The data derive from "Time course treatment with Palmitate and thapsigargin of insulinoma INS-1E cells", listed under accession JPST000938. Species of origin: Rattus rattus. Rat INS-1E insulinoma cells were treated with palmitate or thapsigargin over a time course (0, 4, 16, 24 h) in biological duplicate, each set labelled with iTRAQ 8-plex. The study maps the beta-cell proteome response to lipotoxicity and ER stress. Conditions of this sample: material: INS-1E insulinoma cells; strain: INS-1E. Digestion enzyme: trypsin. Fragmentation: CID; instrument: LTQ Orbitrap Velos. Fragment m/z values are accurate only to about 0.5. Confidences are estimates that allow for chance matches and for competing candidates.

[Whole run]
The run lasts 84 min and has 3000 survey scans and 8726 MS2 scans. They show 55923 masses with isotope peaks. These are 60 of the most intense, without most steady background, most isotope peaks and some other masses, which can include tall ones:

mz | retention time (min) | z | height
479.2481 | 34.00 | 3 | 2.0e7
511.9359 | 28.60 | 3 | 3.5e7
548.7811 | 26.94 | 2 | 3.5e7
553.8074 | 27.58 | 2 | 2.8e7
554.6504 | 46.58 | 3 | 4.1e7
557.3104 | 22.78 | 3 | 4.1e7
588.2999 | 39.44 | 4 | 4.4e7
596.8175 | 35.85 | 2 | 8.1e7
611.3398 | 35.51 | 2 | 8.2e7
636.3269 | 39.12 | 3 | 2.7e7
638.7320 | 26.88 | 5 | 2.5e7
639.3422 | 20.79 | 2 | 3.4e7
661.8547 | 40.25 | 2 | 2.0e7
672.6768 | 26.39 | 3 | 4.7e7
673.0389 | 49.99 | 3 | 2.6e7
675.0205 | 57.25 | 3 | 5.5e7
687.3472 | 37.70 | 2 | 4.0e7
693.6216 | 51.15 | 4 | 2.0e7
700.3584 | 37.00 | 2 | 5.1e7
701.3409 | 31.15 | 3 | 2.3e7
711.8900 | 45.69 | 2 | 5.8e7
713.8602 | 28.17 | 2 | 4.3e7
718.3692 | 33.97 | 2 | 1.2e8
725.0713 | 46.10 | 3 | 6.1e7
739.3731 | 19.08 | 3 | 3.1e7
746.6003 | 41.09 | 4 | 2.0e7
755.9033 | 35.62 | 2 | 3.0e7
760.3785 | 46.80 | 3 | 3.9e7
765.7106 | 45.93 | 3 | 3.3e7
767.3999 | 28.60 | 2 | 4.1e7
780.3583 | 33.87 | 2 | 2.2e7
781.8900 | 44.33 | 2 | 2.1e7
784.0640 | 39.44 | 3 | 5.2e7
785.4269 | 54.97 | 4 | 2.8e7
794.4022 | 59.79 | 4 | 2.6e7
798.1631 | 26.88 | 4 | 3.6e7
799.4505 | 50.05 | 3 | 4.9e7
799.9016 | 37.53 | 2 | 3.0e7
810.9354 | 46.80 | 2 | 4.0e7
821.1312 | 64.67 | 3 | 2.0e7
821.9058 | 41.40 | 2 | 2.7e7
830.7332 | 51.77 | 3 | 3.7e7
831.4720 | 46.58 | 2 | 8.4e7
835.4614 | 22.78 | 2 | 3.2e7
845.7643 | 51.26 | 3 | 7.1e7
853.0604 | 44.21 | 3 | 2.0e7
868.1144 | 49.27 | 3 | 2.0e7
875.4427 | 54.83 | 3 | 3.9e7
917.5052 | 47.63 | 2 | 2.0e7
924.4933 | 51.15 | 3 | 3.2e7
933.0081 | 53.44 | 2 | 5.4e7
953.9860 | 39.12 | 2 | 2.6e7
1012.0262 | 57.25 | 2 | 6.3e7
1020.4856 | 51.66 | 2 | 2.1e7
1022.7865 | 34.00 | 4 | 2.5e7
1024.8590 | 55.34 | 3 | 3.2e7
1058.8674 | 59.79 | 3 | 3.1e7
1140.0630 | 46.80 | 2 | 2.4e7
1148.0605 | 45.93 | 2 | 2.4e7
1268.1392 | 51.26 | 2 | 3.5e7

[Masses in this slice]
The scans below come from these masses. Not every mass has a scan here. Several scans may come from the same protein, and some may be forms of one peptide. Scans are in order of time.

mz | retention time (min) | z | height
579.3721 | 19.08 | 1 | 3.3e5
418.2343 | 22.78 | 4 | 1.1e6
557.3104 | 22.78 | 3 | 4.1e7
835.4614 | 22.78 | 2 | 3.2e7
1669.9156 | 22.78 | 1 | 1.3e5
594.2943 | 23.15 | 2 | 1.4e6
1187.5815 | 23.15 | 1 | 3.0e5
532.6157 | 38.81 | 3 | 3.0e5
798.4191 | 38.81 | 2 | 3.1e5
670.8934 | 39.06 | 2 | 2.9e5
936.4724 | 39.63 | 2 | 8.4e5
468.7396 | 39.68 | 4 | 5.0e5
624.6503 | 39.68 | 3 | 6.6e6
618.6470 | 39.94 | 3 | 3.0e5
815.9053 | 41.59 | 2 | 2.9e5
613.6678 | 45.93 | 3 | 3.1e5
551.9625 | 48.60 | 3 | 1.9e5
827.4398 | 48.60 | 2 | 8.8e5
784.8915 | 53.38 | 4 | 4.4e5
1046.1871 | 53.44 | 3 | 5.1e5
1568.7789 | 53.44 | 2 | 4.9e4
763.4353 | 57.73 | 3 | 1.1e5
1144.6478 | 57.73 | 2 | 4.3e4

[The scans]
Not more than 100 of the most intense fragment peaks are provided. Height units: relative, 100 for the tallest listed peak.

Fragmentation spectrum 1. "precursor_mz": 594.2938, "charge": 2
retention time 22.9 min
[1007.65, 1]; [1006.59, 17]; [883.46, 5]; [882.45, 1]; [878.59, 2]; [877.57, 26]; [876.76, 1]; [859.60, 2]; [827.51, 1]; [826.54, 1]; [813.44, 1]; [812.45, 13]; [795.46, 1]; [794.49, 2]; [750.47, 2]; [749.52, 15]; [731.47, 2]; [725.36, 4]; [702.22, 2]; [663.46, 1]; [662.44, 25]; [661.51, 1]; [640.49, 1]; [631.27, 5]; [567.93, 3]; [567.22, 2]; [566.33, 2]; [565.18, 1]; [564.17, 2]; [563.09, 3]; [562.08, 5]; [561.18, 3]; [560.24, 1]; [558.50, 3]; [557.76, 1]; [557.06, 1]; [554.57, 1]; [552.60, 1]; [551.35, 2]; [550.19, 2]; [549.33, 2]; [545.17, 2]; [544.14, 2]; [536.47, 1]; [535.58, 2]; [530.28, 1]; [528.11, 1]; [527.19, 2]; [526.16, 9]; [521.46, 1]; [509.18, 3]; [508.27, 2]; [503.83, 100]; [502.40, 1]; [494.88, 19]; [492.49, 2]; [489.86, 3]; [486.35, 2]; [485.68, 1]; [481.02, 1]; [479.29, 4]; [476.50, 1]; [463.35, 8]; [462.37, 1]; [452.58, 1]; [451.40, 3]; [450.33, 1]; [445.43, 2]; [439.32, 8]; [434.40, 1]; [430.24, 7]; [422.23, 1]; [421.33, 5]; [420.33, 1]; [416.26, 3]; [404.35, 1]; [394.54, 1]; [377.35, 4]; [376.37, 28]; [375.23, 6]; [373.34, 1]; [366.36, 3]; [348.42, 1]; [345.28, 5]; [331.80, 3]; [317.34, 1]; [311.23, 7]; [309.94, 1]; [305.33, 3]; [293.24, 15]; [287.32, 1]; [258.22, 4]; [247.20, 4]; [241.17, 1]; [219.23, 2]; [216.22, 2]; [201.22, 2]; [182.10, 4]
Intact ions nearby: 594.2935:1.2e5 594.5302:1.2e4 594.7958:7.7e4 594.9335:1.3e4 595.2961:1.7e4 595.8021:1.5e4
Ranking: {"[iTRAQ8plex]-ASQASQEY": 0.99}
Fragment ions: 182.10 [y(1)], 293.24 [y(2)-H2O], 311.23 [y(2)], 376.37 [b(1)], 377.35 [b(1) iso1], 421.33 [y(3)-H2O], 439.32 [y(3)], 445.43 [b(2)-H2O], 463.35 [b(2)], 509.18 [y(4)-NH3], 526.16 [y(4)], 527.19 [y(4) iso1], 662.44 [b(4)], 663.46 [b(4) iso1], 725.36 [y(6)], 731.47 [b(5)-H2O], 749.52 [b(5)], 750.47 [b(5) iso1], 812.45 [y(7)], 813.44 [y(7) iso1], 877.57 [b(6)], 878.59 [b(6) iso1], 1006.59 [b(7)], 1007.65 [b(7) iso1]

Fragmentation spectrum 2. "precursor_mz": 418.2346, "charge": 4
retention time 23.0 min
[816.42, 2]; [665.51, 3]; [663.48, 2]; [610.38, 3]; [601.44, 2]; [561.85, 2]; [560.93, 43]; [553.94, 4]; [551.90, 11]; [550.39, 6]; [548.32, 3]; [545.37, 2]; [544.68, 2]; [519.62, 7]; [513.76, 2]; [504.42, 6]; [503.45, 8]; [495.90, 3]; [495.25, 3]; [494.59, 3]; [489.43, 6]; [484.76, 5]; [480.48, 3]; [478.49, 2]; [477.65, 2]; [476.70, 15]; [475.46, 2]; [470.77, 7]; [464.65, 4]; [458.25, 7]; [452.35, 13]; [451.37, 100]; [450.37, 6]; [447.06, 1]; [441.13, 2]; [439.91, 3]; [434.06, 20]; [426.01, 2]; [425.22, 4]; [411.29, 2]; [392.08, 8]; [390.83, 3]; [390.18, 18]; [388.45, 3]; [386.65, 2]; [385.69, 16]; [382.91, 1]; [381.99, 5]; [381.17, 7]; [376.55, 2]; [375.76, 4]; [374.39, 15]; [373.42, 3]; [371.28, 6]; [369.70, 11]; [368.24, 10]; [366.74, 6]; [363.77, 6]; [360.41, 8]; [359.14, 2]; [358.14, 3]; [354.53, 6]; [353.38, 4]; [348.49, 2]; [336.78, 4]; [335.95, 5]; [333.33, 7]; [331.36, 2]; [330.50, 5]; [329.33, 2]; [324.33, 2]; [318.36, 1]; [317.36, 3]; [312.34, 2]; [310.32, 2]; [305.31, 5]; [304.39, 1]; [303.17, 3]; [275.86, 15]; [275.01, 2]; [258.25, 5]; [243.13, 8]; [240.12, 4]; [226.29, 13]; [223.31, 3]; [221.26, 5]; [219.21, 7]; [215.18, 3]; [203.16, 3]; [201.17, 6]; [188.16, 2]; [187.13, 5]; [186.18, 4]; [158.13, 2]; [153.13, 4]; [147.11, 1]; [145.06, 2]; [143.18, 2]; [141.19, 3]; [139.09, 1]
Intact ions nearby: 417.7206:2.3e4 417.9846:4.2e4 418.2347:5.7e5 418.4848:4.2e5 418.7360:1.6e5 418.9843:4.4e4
Ranking: {"[Acetyl]-AEQSDK[iTRAQ8plex]DVK[iTRAQ8plex]": 0.99}
Fragment ions: 215.18 [a(2)], 226.29 [y(1)²⁺], 243.13 [b(2)], 275.86 [y(2)²⁺], 371.28 [b(3)], 434.06 [y(6)³⁺], 451.37 [y(1)], 452.35 [y(1) iso1], 458.25 [b(4)], 476.70 [y(7)³⁺], 503.45 [b(6)²⁺], 550.39 [y(2)], 551.90 [b(7)-H2O²⁺], 560.93 [b(7)²⁺], 665.51 [y(3)]

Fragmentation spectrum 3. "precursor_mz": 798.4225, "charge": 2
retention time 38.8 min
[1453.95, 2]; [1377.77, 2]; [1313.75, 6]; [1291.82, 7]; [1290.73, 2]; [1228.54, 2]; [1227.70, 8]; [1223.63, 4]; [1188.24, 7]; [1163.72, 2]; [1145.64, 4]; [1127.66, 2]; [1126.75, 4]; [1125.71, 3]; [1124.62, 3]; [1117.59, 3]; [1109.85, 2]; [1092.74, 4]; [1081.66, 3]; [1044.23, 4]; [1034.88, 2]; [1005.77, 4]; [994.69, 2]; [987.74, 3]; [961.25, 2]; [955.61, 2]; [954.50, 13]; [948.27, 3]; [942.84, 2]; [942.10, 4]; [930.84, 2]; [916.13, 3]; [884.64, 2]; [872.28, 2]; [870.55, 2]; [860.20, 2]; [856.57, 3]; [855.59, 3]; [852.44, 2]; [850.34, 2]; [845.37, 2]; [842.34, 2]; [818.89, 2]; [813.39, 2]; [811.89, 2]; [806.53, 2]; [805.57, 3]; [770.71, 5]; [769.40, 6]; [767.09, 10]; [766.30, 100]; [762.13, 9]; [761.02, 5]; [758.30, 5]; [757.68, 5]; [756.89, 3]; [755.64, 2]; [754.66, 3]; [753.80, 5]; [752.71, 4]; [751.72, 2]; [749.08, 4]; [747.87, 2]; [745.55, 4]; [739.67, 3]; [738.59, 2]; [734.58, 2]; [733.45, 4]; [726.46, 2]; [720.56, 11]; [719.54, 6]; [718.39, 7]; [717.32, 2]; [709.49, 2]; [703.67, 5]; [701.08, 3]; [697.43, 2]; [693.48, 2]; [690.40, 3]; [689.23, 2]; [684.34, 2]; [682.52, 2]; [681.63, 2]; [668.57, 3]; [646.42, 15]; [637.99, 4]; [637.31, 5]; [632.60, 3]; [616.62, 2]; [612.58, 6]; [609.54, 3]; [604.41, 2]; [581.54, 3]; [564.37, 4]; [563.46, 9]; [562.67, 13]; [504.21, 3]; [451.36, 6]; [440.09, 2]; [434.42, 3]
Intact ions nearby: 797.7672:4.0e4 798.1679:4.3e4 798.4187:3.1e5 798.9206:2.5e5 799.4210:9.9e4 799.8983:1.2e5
Ranking: {"[Acetyl]-M[Oxidation]DQASGLDRLK[iTRAQ8plex]": 0.90}
Fragment ions: 434.42 [y(1)-NH3], 451.36 [y(1)], 504.21 [b(4)], 646.42 [y(9)²⁺], 720.56 [y(3)], 987.74 [y(6)-H2O], 1005.77 [y(6)], 1092.74 [y(7)], 1163.72 [y(8)], 1291.82 [y(9)]

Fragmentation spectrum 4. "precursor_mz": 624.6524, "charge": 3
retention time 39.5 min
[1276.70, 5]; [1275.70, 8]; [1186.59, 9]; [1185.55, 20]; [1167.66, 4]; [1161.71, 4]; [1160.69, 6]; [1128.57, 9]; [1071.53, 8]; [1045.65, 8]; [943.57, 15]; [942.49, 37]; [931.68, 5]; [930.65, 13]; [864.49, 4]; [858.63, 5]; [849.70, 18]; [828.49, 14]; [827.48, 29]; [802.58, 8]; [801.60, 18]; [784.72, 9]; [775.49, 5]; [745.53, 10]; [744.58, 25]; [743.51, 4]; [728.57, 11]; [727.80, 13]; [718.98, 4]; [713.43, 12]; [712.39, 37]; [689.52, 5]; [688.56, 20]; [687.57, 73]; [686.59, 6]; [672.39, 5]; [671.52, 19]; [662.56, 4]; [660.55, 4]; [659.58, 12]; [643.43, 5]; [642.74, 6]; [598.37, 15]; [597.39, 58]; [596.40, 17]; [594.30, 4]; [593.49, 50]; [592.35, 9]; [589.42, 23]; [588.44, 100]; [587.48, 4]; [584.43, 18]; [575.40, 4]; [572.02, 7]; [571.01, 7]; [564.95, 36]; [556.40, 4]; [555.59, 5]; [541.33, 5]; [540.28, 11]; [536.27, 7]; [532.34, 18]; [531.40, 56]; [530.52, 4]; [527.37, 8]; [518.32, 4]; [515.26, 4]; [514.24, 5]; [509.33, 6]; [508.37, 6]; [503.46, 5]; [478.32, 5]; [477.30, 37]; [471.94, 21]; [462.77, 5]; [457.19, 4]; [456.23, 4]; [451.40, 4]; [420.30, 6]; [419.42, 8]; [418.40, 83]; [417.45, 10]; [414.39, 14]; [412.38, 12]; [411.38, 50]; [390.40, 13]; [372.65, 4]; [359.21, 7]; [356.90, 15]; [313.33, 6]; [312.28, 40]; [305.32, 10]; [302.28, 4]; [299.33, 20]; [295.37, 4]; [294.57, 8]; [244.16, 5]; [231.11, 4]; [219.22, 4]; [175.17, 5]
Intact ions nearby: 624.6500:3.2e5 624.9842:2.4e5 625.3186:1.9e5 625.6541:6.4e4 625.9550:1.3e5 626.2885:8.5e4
Ranking: {"[iTRAQ8plex]-ILGVGGEDDDGEVHR": 0.99}
Fragment ions: 175.17 [y(1)], 299.33 [y(5)²⁺], 312.28 [y(2)], 356.90 [y(6)²⁺], 390.40 [a(1)], 411.38 [y(3)], 412.38 [y(3) iso1], 414.39 [y(7)²⁺], 418.40 [b(1)], 419.42 [b(1) iso1], 471.94 [y(8)²⁺], 503.46 [a(2)], 527.37 [y(9)-H2O²⁺], 531.40 [b(2)], 532.34 [b(2) iso1], 536.27 [y(9)²⁺], 540.28 [y(4)], 541.33 [y(4) iso1], 564.95 [y(10)²⁺], 584.43 [y(11)-H2O²⁺], 588.44 [b(3)], 589.42 [b(3) iso1], 593.49 [y(11)²⁺], 597.39 [y(5)], 598.37 [y(5) iso1], 659.58 [a(4)], 671.52 [y(13)²⁺], 687.57 [b(4)], 688.56 [b(4) iso1], 712.39 [y(6)], 713.43 [y(6) iso1], 727.80 [y(14)²⁺], 744.58 [b(5)], 745.53 [b(5) iso1], 801.60 [b(6)], 802.58 [b(6) iso1], 827.48 [y(7)], 828.49 [y(7) iso1], 849.70 [b(14)²⁺], 930.65 [b(7)], 931.68 [b(7) iso1], 942.49 [y(8)], 943.57 [y(8) iso1], 1045.65 [b(8)], 1071.53 [y(9)], 1128.57 [y(10)], 1160.69 [b(9)], 1161.71 [b(9) iso1], 1185.55 [y(11)], 1186.59 [y(11) iso1], 1275.70 [b(10)], 1276.70 [b(10) iso1]

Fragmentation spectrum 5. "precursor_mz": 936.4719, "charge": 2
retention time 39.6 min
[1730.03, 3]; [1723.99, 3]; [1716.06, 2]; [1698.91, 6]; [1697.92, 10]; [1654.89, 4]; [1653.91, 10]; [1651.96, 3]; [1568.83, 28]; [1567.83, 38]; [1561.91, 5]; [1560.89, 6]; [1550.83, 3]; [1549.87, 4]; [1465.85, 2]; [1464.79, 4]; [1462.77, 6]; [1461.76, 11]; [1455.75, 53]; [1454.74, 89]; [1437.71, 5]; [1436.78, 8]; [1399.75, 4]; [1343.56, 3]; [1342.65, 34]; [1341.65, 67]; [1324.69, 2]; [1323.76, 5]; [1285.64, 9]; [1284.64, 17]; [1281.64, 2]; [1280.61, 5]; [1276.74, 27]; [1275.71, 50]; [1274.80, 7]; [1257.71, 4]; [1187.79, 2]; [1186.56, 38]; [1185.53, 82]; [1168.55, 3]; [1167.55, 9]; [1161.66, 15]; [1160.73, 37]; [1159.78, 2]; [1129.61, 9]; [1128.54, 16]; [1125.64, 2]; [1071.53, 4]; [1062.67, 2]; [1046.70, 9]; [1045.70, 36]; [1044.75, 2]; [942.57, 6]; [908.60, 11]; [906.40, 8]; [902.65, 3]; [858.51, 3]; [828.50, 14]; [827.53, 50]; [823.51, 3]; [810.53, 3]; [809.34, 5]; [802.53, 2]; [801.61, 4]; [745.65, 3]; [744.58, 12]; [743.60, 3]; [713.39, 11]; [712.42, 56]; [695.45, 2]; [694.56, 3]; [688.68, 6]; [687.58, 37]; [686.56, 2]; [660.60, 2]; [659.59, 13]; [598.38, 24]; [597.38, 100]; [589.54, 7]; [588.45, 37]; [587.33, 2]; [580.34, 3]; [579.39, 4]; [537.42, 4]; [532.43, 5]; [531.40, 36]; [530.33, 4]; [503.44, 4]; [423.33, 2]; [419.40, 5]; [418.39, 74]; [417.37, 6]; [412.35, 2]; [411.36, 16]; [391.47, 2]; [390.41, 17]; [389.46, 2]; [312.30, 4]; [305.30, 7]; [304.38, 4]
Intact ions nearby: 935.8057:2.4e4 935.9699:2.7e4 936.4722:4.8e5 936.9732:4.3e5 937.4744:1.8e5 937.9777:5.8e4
The same neutral mass as scan 4, at another charge and at about the same time. The peaks in common include scan 4's y(3), y(5), y(6), y(7), y(8), y(9), y(10) and y(11).
Ranking: {"[iTRAQ8plex]-ILGVGGEDDDGEVHR": 0.99}
Fragment ions: 312.30 [y(2)], 390.41 [a(1)], 411.36 [y(3)], 412.35 [y(3) iso1], 418.39 [b(1)], 419.40 [b(1) iso1], 503.44 [a(2)], 531.40 [b(2)], 532.43 [b(2) iso1], 579.39 [y(5)-H2O], 588.45 [b(3)], 589.54 [b(3) iso1], 597.38 [y(5)], 598.38 [y(5) iso1], 659.59 [a(4)], 687.58 [b(4)], 688.68 [b(4) iso1], 712.42 [y(6)], 713.39 [y(6) iso1], 744.58 [b(5)], 745.65 [b(5) iso1], 801.61 [b(6)], 802.53 [b(6) iso1], 809.34 [y(7)-H2O], 810.53 [y(7)-H2O iso1], 827.53 [y(7)], 828.50 [y(7) iso1], 902.65 [a(7)], 942.57 [y(8)], 1045.70 [b(8)], 1046.70 [b(8) iso1], 1071.53 [y(9)], 1128.54 [y(10)], 1129.61 [y(10) iso1], 1160.73 [b(9)], 1161.66 [b(9) iso1], 1167.55 [y(11)-H2O], 1185.53 [y(11)], 1186.56 [y(11) iso1], 1257.71 [b(10)-H2O], 1275.71 [b(10)], 1276.74 [b(10) iso1], 1284.64 [y(12)], 1285.64 [y(12) iso1], 1341.65 [y(13)], 1342.65 [y(13) iso1], 1436.78 [y(14)-H2O], 1454.74 [y(14)], 1455.75 [y(14) iso1], 1461.76 [b(12)], 1462.77 [b(12) iso1], 1560.89 [b(13)], 1561.91 [b(13) iso1], 1697.92 [b(14)], 1698.91 [b(14) iso1]

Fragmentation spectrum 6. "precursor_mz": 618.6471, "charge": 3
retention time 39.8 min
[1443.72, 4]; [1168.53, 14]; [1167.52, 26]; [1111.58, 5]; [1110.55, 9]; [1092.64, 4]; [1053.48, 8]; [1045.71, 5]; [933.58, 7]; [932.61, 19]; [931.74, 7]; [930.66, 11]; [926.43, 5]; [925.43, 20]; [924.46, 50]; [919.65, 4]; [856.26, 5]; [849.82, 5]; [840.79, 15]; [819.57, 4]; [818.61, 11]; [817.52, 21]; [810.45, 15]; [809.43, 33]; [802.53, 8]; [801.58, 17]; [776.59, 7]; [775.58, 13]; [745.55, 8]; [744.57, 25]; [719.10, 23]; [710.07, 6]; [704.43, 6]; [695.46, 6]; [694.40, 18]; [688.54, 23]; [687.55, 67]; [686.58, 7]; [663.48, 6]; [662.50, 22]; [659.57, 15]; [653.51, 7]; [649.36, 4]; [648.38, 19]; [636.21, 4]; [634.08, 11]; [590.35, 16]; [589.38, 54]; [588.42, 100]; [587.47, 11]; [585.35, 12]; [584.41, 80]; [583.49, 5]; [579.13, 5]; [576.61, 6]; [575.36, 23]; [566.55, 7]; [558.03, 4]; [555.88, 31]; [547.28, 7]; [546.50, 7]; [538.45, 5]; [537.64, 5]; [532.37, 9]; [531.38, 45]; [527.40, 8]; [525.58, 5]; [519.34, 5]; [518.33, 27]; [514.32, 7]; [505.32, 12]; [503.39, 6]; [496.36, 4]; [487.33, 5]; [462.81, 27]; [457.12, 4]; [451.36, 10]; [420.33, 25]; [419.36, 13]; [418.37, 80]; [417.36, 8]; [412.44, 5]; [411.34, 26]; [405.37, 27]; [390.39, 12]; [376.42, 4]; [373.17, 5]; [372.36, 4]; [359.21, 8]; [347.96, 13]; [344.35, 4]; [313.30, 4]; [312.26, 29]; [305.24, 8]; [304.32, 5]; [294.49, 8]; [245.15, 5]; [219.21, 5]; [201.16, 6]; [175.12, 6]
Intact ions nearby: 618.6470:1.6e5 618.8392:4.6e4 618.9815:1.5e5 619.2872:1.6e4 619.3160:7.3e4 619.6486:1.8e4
Relative to scan 5, the neutral mass is about 18.01 Da lighter. Recurring here: scan 5's b(2), b(3), b(4), b(5), b(6), b(8), y(2) and y(3). Shifted by that mass: that scan's b(12) to 1443.72, y(6) to 694.40, y(7) to 809.43, y(8) to 924.46, y(9) to 1053.48.
Ranking: {"[iTRAQ8plex]-ILGVGGEDDDGE[Dehydrated]VHR": 0.55, "[iTRAQ8plex]-ILGVGGEDDD[Dehydrated]GEVHR": 0.25, "another sequence or form": 0.20}
Too few site-determining ions to place the modification firmly.
Fragment ions (first sequence): 175.12 [y(1)], 312.26 [y(2)], 347.96 [y(6)²⁺], 390.39 [a(1)], 405.37 [y(7)²⁺], 411.34 [y(3)], 412.44 [y(3) iso1], 418.37 [b(1)], 419.36 [b(1) iso1], 462.81 [y(8)²⁺], 503.39 [a(2)], 505.32 [y(4)-NH3], 518.33 [y(9)-H2O²⁺], 527.40 [y(9)²⁺], 531.38 [b(2)], 532.37 [b(2) iso1], 555.88 [y(10)²⁺], 575.36 [y(11)-H2O²⁺], 584.41 [y(11)²⁺], 588.42 [b(3)], 634.08 [y(12)²⁺], 659.57 [a(4)], 662.50 [y(13)²⁺], 687.55 [b(4)], 688.54 [b(4) iso1], 694.40 [y(6)], 695.46 [y(6) iso1], 719.10 [y(14)²⁺], 744.57 [b(5)], 745.55 [b(5) iso1], 801.58 [b(6)], 802.53 [b(6) iso1], 809.43 [y(7)], 810.45 [y(7) iso1], 840.79 [b(14)²⁺], 924.46 [y(8)], 925.43 [y(8) iso1], 930.66 [b(7)], 931.74 [b(7) iso1], 1045.71 [b(8)], 1053.48 [y(9)], 1110.55 [y(10)], 1111.58 [y(10) iso1], 1167.52 [y(11)], 1168.53 [y(11) iso1], 1443.72 [b(12)]

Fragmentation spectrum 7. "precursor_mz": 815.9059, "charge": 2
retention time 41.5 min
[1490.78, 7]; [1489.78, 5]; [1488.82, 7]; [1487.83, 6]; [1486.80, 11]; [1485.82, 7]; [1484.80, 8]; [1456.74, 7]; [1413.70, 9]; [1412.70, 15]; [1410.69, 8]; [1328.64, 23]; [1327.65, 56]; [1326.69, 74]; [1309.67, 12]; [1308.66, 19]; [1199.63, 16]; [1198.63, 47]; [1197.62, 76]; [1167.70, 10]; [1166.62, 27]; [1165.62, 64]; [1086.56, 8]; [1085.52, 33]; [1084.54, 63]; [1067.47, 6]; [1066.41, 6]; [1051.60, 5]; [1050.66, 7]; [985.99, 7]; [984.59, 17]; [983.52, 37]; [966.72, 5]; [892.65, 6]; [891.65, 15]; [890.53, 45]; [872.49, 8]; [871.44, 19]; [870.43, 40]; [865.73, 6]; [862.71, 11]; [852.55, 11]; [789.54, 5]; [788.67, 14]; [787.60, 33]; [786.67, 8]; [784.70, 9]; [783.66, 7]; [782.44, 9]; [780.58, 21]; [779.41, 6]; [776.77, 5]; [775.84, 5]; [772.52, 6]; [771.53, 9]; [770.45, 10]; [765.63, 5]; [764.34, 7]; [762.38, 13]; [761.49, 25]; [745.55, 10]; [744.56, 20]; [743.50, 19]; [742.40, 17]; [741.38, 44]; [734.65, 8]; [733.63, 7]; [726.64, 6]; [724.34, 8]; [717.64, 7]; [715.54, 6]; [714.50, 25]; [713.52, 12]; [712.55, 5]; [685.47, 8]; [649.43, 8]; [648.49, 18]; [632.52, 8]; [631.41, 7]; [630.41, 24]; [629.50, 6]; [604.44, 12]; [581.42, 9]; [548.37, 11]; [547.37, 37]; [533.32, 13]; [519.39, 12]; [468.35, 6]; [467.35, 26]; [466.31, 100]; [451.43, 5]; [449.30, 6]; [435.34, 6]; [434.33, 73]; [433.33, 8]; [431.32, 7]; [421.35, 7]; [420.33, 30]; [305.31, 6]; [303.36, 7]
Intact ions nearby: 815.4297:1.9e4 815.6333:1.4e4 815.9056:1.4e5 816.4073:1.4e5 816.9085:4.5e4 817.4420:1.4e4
Ranking: {"[iTRAQ8plex]-ELTLEC[Carbamidomethyl]DYQR": 0.99}
Fragment ions: 303.36 [y(2)], 434.33 [b(1)], 435.34 [b(1) iso1], 449.30 [y(3)-NH3], 466.31 [y(3)], 467.35 [y(3) iso1], 519.39 [a(2)], 547.37 [b(2)], 548.37 [b(2) iso1], 581.42 [y(4)], 630.41 [b(3)-H2O], 648.49 [b(3)], 649.43 [b(3) iso1], 724.34 [y(5)-NH3], 733.63 [a(4)], 741.38 [y(5)], 742.40 [y(5) iso1], 743.50 [b(4)-H2O], 761.49 [b(4)], 762.38 [b(4) iso1], 870.43 [y(6)], 871.44 [y(6) iso1], 890.53 [b(5)], 891.65 [b(5) iso1], 983.52 [y(7)], 984.59 [y(7) iso1], 1050.66 [b(6)], 1051.60 [b(6) iso1], 1084.54 [y(8)], 1085.52 [y(8) iso1], 1165.62 [b(7)], 1166.62 [b(7) iso1], 1197.62 [y(9)], 1198.63 [y(9) iso1], 1456.74 [b(9)]

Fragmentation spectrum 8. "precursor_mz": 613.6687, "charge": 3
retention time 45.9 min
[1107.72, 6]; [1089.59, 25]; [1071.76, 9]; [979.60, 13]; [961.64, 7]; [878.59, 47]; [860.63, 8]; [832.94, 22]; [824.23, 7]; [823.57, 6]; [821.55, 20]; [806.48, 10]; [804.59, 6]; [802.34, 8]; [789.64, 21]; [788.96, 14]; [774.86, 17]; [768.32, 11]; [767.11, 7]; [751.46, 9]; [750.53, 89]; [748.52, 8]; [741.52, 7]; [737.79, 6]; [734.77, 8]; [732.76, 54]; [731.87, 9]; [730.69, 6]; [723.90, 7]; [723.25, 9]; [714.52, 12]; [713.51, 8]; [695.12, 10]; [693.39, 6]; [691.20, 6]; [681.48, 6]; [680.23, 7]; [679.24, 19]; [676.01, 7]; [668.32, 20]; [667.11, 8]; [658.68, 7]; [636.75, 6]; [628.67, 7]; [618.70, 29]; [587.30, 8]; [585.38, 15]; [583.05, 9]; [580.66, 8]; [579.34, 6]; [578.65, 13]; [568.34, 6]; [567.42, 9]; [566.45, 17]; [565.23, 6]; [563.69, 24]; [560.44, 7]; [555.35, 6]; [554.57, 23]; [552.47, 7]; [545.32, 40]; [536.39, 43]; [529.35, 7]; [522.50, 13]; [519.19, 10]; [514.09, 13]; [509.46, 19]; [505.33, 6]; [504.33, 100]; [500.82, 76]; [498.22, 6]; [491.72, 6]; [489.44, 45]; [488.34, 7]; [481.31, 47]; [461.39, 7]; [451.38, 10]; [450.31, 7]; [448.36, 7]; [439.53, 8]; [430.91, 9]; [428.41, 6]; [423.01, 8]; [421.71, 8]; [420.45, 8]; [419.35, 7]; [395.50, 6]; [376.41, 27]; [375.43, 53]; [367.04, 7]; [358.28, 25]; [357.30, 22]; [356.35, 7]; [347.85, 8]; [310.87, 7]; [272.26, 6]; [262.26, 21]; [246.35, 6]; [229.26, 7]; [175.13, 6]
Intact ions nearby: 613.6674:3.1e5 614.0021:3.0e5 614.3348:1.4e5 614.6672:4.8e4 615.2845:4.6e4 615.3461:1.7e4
Ranking: {"[iTRAQ8plex]-AIN[Deamidated]QQTGAFVEISR": 0.80, "[iTRAQ8plex]-AINQ[Deamidated]QTGAFVEISR": 0.15}
Too few site-determining ions to place the modification firmly.
Fragment ions (first sequence): 175.13 [y(1)], 262.26 [y(2)], 357.30 [y(3)-H2O], 358.28 [y(3)-NH3], 375.43 [y(3)], 430.91 [y(8)-H2O²⁺ or b(5)²⁺], 489.44 [b(2)], 500.82 [b(7)-H2O²⁺], 504.33 [y(4)], 505.33 [y(4) iso1], 536.39 [b(8)-H2O²⁺], 545.32 [b(8)²⁺], 554.57 [y(10)²⁺], 585.38 [y(5)-H2O], 668.32 [b(10)²⁺], 676.01 [y(12)²⁺], 714.52 [b(4)-H2O], 732.76 [y(13)²⁺], 750.53 [y(6)], 751.46 [y(6) iso1], 789.64 [b(12)²⁺], 821.55 [y(7)], 832.94 [b(13)²⁺], 878.59 [y(8)], 961.64 [b(6)], 979.60 [y(9)], 1089.59 [b(8)], 1107.72 [y(10)]

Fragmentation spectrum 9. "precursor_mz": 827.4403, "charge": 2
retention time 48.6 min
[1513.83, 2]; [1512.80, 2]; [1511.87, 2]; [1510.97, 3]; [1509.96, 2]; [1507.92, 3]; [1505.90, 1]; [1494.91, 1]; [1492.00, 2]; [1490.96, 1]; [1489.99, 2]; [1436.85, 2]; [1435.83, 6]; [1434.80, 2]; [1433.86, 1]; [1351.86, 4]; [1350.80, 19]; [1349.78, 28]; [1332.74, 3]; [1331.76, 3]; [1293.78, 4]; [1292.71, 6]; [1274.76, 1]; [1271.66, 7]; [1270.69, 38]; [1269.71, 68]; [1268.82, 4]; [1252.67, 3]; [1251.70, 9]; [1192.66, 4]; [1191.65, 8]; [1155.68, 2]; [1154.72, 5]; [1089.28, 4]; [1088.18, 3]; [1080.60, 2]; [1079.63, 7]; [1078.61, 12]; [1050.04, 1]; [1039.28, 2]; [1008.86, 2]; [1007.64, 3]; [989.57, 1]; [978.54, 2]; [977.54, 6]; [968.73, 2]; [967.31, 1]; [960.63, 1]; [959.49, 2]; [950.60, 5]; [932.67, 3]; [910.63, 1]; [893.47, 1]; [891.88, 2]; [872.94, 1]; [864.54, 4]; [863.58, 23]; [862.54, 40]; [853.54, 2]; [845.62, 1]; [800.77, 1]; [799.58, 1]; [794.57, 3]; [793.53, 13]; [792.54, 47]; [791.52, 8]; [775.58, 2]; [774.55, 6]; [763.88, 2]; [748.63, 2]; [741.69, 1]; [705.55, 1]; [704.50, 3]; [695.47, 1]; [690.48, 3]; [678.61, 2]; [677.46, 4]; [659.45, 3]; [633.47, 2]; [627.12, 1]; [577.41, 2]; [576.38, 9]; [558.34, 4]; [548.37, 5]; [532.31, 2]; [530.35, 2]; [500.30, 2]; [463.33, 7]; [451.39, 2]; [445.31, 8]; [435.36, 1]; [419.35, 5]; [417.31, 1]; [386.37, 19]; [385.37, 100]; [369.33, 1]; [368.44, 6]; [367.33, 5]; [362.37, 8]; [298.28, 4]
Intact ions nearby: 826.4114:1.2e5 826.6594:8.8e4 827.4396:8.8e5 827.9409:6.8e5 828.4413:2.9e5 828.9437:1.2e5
Ranking: {"[iTRAQ8plex]-GTITDASGFDPLR": 0.99}
Fragment ions: 362.37 [b(1)], 367.33 [y(3)-H2O], 385.37 [y(3)], 386.37 [y(3) iso1], 445.31 [b(2)-H2O], 463.33 [b(2)], 548.37 [a(3)], 558.34 [b(3)-H2O], 576.38 [b(3)], 577.41 [b(3) iso1], 659.45 [b(4)-H2O], 677.46 [b(4)], 678.61 [b(4) iso1], 704.50 [y(6)], 705.55 [y(6) iso1], 791.52 [y(7)], 792.54 [b(5)], 793.53 [b(5) iso1], 862.54 [y(8)], 863.58 [b(6)], 864.54 [b(6) iso1], 932.67 [b(7)-H2O], 950.60 [b(7)], 977.54 [y(9)], 978.54 [y(9) iso1], 1007.64 [b(8)], 1078.61 [y(10)], 1079.63 [y(10) iso1], 1154.72 [b(9)], 1155.68 [b(9) iso1], 1191.65 [y(11)], 1192.66 [y(11) iso1], 1251.70 [b(10)-H2O], 1252.67 [b(10)-H2O iso1], 1269.71 [b(10)], 1270.69 [b(10) iso1], 1292.71 [y(12)], 1293.78 [y(12) iso1], 1349.78 [b(11)-NH3], 1350.80 [b(11)-NH3 iso1]

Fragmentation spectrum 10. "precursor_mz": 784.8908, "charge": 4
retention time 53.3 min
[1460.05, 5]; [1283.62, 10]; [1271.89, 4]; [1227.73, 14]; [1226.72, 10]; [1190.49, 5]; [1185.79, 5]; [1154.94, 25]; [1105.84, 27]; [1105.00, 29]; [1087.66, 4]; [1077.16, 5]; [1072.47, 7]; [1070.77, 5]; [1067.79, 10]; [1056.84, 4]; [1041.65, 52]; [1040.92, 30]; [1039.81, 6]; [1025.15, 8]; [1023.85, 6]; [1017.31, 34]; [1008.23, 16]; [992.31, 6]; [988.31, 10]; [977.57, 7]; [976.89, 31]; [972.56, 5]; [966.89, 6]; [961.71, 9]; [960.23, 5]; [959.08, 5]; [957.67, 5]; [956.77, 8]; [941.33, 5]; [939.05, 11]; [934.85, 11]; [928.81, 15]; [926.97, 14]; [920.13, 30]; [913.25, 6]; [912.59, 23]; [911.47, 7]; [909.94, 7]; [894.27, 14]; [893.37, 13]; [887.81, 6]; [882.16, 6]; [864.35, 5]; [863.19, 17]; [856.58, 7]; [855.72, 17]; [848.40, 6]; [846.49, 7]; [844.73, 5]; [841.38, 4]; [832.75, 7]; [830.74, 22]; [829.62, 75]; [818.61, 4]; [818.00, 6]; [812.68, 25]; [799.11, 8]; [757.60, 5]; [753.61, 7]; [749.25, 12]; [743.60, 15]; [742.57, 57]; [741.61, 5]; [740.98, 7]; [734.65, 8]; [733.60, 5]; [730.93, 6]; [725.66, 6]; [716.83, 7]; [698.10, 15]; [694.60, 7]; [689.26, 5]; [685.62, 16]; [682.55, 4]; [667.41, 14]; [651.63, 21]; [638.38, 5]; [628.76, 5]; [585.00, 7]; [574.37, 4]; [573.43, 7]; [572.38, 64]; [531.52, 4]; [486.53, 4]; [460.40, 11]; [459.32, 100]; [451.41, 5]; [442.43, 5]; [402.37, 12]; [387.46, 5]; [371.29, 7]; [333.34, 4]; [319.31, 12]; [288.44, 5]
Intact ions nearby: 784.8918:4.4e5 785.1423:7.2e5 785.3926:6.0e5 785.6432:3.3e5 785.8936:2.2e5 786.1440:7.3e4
Ranking: {"[iTRAQ8plex]-VTNDARENEM[Oxidation]DENLEQVSGIIGNLR": 0.99}
Fragment ions: 288.44 [y(2)], 402.37 [y(3)], 459.32 [y(4)], 460.40 [y(4) iso1], 572.38 [y(5)], 573.43 [y(5) iso1], 667.41 [b(9)²⁺ or y(6)-H2O], 685.62 [y(6)], 698.10 [y(13)-H2O²⁺], 734.65 [b(4)], 742.57 [y(7)], 743.60 [y(7) iso1], 829.62 [y(8)], 830.74 [y(8) iso1], 863.19 [b(12)²⁺], 920.13 [b(13)²⁺], 928.81 [y(9)], 961.71 [b(6)], 976.89 [b(14)²⁺], 1040.92 [b(15)²⁺], 1056.84 [y(10)], 1105.00 [b(16)²⁺], 1154.94 [b(17)²⁺], 1185.79 [y(11)], 1226.72 [b(19)²⁺]

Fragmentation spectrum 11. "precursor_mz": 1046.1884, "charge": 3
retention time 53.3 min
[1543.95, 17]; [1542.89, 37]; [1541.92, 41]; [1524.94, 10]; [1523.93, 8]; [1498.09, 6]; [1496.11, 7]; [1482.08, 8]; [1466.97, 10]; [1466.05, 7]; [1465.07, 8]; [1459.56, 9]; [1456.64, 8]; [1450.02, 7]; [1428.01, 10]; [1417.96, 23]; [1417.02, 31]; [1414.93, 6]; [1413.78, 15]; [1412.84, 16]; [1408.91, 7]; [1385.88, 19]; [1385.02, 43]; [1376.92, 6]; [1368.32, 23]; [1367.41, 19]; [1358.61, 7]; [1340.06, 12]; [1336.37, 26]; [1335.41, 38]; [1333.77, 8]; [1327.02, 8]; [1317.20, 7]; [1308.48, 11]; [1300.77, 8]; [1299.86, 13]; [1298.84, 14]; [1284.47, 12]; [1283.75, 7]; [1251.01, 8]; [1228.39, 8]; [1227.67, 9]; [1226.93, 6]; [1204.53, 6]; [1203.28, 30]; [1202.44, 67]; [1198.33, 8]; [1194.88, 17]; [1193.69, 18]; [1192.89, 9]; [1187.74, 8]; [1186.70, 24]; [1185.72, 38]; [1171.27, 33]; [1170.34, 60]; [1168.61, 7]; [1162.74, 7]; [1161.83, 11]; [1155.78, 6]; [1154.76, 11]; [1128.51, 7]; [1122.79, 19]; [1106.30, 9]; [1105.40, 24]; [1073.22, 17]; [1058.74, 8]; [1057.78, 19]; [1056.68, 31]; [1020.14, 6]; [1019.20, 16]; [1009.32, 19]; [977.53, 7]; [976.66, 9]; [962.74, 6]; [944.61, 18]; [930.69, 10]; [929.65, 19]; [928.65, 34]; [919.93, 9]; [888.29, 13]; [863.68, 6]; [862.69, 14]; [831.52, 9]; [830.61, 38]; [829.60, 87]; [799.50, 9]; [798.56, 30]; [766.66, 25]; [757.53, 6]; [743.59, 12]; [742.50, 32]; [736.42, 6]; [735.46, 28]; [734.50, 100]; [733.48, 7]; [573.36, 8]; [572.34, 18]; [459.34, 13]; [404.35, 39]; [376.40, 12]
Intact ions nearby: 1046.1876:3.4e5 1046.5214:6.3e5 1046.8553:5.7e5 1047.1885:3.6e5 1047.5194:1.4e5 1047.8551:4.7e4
Same neutral mass as scan 10, in a different charge state and at about the same time. Shared peaks include scan 10's b(19)²⁺, y(4), y(5), y(7), y(8), y(9), y(10) and y(11).
Ranking: {"[iTRAQ8plex]-VTNDARENEM[Oxidation]DENLEQVSGIIGNLR": 0.99}
Fragment ions: 376.40 [a(1)], 404.35 [b(1)], 459.34 [y(4)], 572.34 [y(5)], 573.36 [y(5) iso1], 734.50 [b(4)], 735.46 [b(4) iso1], 742.50 [y(7)], 743.59 [y(7) iso1], 798.56 [b(11)²⁺], 829.60 [y(8)], 830.61 [y(8) iso1], 919.93 [b(13)²⁺], 928.65 [y(9)], 929.65 [y(9) iso1], 944.61 [b(6)-NH3], 976.66 [b(14)²⁺], 1056.68 [y(10)], 1057.78 [y(10) iso1], 1105.40 [b(16)²⁺], 1154.76 [b(17)²⁺], 1168.61 [y(11)-NH3], 1185.72 [y(11)], 1198.33 [b(18)²⁺], 1202.44 [y(21)²⁺], 1226.93 [b(19)²⁺], 1298.84 [y(12)], 1299.86 [y(12) iso1], 1333.77 [b(9)], 1340.06 [b(21)²⁺], 1367.41 [y(24)²⁺], 1368.32 [b(22)²⁺], 1412.84 [y(13)], 1413.78 [y(13) iso1], 1482.08 [b(24)²⁺], 1523.93 [y(14)-H2O], 1541.92 [y(14)], 1542.89 [y(14) iso1]

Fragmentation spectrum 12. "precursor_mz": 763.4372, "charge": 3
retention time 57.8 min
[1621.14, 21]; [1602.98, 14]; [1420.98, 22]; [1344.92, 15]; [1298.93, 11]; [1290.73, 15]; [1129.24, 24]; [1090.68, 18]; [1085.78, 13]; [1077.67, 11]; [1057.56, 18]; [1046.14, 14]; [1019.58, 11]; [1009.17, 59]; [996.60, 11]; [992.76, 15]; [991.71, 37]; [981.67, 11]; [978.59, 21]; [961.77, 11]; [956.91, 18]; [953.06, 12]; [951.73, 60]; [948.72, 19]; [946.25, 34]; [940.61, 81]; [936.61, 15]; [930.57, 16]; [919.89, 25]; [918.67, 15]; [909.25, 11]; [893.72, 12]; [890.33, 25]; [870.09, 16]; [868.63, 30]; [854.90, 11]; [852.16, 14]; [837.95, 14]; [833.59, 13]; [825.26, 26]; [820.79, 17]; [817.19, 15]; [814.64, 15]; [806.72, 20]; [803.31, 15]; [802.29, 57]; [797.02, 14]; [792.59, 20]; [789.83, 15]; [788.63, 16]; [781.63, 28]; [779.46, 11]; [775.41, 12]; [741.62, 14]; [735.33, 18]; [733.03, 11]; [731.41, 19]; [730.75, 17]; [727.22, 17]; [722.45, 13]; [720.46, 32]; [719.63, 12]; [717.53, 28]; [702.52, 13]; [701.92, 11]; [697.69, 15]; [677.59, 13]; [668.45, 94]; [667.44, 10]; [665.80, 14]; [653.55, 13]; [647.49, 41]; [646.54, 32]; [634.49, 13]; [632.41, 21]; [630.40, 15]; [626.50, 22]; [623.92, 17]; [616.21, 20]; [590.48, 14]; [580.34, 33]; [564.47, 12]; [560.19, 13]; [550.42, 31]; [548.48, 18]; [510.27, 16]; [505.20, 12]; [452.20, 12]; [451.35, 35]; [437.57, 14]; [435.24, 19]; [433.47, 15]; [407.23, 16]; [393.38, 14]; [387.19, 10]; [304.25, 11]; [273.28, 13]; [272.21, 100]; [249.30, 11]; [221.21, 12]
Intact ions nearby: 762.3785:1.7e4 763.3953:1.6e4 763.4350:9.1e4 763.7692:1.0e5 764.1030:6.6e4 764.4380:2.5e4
Ranking: {"[iTRAQ8plex]-QDVPPVPAALQSLPALDPR": 0.99}
Fragment ions: 272.21 [y(2)], 387.19 [y(3)], 433.47 [b(1)], 548.48 [b(2)], 590.48 [b(9)²⁺], 626.50 [y(12)²⁺], 647.49 [b(3)], 668.45 [y(6)], 781.63 [y(7)], 802.29 [b(13)-H2O²⁺], 868.63 [y(8)], 940.61 [b(6)], 951.73 [b(16)²⁺], 996.60 [y(9)], 1009.17 [b(17)²⁺], 1420.98 [b(11)], 1621.14 [b(13)]

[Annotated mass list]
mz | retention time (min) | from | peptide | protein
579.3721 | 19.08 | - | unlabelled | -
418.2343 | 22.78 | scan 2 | [Acetyl]-AEQSDK[iTRAQ8plex]DVK[iTRAQ8plex] | Cyb5a
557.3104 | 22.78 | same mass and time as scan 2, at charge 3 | [Acetyl]-AEQSDK[iTRAQ8plex]DVK[iTRAQ8plex] | Cyb5a
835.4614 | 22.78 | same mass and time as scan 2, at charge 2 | [Acetyl]-AEQSDK[iTRAQ8plex]DVK[iTRAQ8plex] | Cyb5a
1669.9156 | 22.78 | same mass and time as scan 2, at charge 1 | [Acetyl]-AEQSDK[iTRAQ8plex]DVK[iTRAQ8plex] | Cyb5a
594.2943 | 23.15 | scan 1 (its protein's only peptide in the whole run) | [iTRAQ8plex]-ASQASQEY | H2ax (rests on one peptide)
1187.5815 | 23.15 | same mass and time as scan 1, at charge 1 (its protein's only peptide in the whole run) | [iTRAQ8plex]-ASQASQEY | H2ax (rests on one peptide)
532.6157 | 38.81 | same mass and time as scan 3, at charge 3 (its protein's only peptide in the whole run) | [Acetyl]-M[Oxidation]DQASGLDRLK[iTRAQ8plex] | Cacnb2 (rests on one peptide)
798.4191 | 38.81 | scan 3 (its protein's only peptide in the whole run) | [Acetyl]-M[Oxidation]DQASGLDRLK[iTRAQ8plex] | Cacnb2 (rests on one peptide)
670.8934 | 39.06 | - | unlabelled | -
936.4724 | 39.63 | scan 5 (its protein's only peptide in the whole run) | [iTRAQ8plex]-ILGVGGEDDDGEVHR | Tp53i11 (rests on one peptide)
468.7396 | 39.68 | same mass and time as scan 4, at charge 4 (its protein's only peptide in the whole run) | [iTRAQ8plex]-ILGVGGEDDDGEVHR | Tp53i11 (rests on one peptide)
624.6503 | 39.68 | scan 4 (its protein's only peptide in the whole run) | [iTRAQ8plex]-ILGVGGEDDDGEVHR | Tp53i11 (rests on one peptide)
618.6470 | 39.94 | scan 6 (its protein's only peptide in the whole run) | [iTRAQ8plex]-ILGVGGEDDDGE[Dehydrated]VHR (site uncertain) | Tp53i11 (rests on one peptide)
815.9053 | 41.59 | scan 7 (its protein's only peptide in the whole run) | [iTRAQ8plex]-ELTLEC[Carbamidomethyl]DYQR | Coq8a (rests on one peptide)
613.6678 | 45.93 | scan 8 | [iTRAQ8plex]-AIN[Deamidated]QQTGAFVEISR (site uncertain) | Khsrp
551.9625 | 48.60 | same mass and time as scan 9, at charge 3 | [iTRAQ8plex]-GTITDASGFDPLR | Anxa11
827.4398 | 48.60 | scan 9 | [iTRAQ8plex]-GTITDASGFDPLR | Anxa11
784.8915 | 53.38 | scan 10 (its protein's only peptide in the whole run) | [iTRAQ8plex]-VTNDARENEM[Oxidation]DENLEQVSGIIGNLR | Snap25 (rests on one peptide)
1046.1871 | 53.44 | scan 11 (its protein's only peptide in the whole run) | [iTRAQ8plex]-VTNDARENEM[Oxidation]DENLEQVSGIIGNLR | Snap25 (rests on one peptide)
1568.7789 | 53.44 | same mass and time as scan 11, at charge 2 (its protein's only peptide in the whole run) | [iTRAQ8plex]-VTNDARENEM[Oxidation]DENLEQVSGIIGNLR | Snap25 (rests on one peptide)
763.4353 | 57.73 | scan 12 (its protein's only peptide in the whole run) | [iTRAQ8plex]-QDVPPVPAALQSLPALDPR | Zc3h4 (rests on one peptide)
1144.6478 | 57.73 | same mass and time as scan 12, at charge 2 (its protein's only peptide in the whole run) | [iTRAQ8plex]-QDVPPVPAALQSLPALDPR | Zc3h4 (rests on one peptide)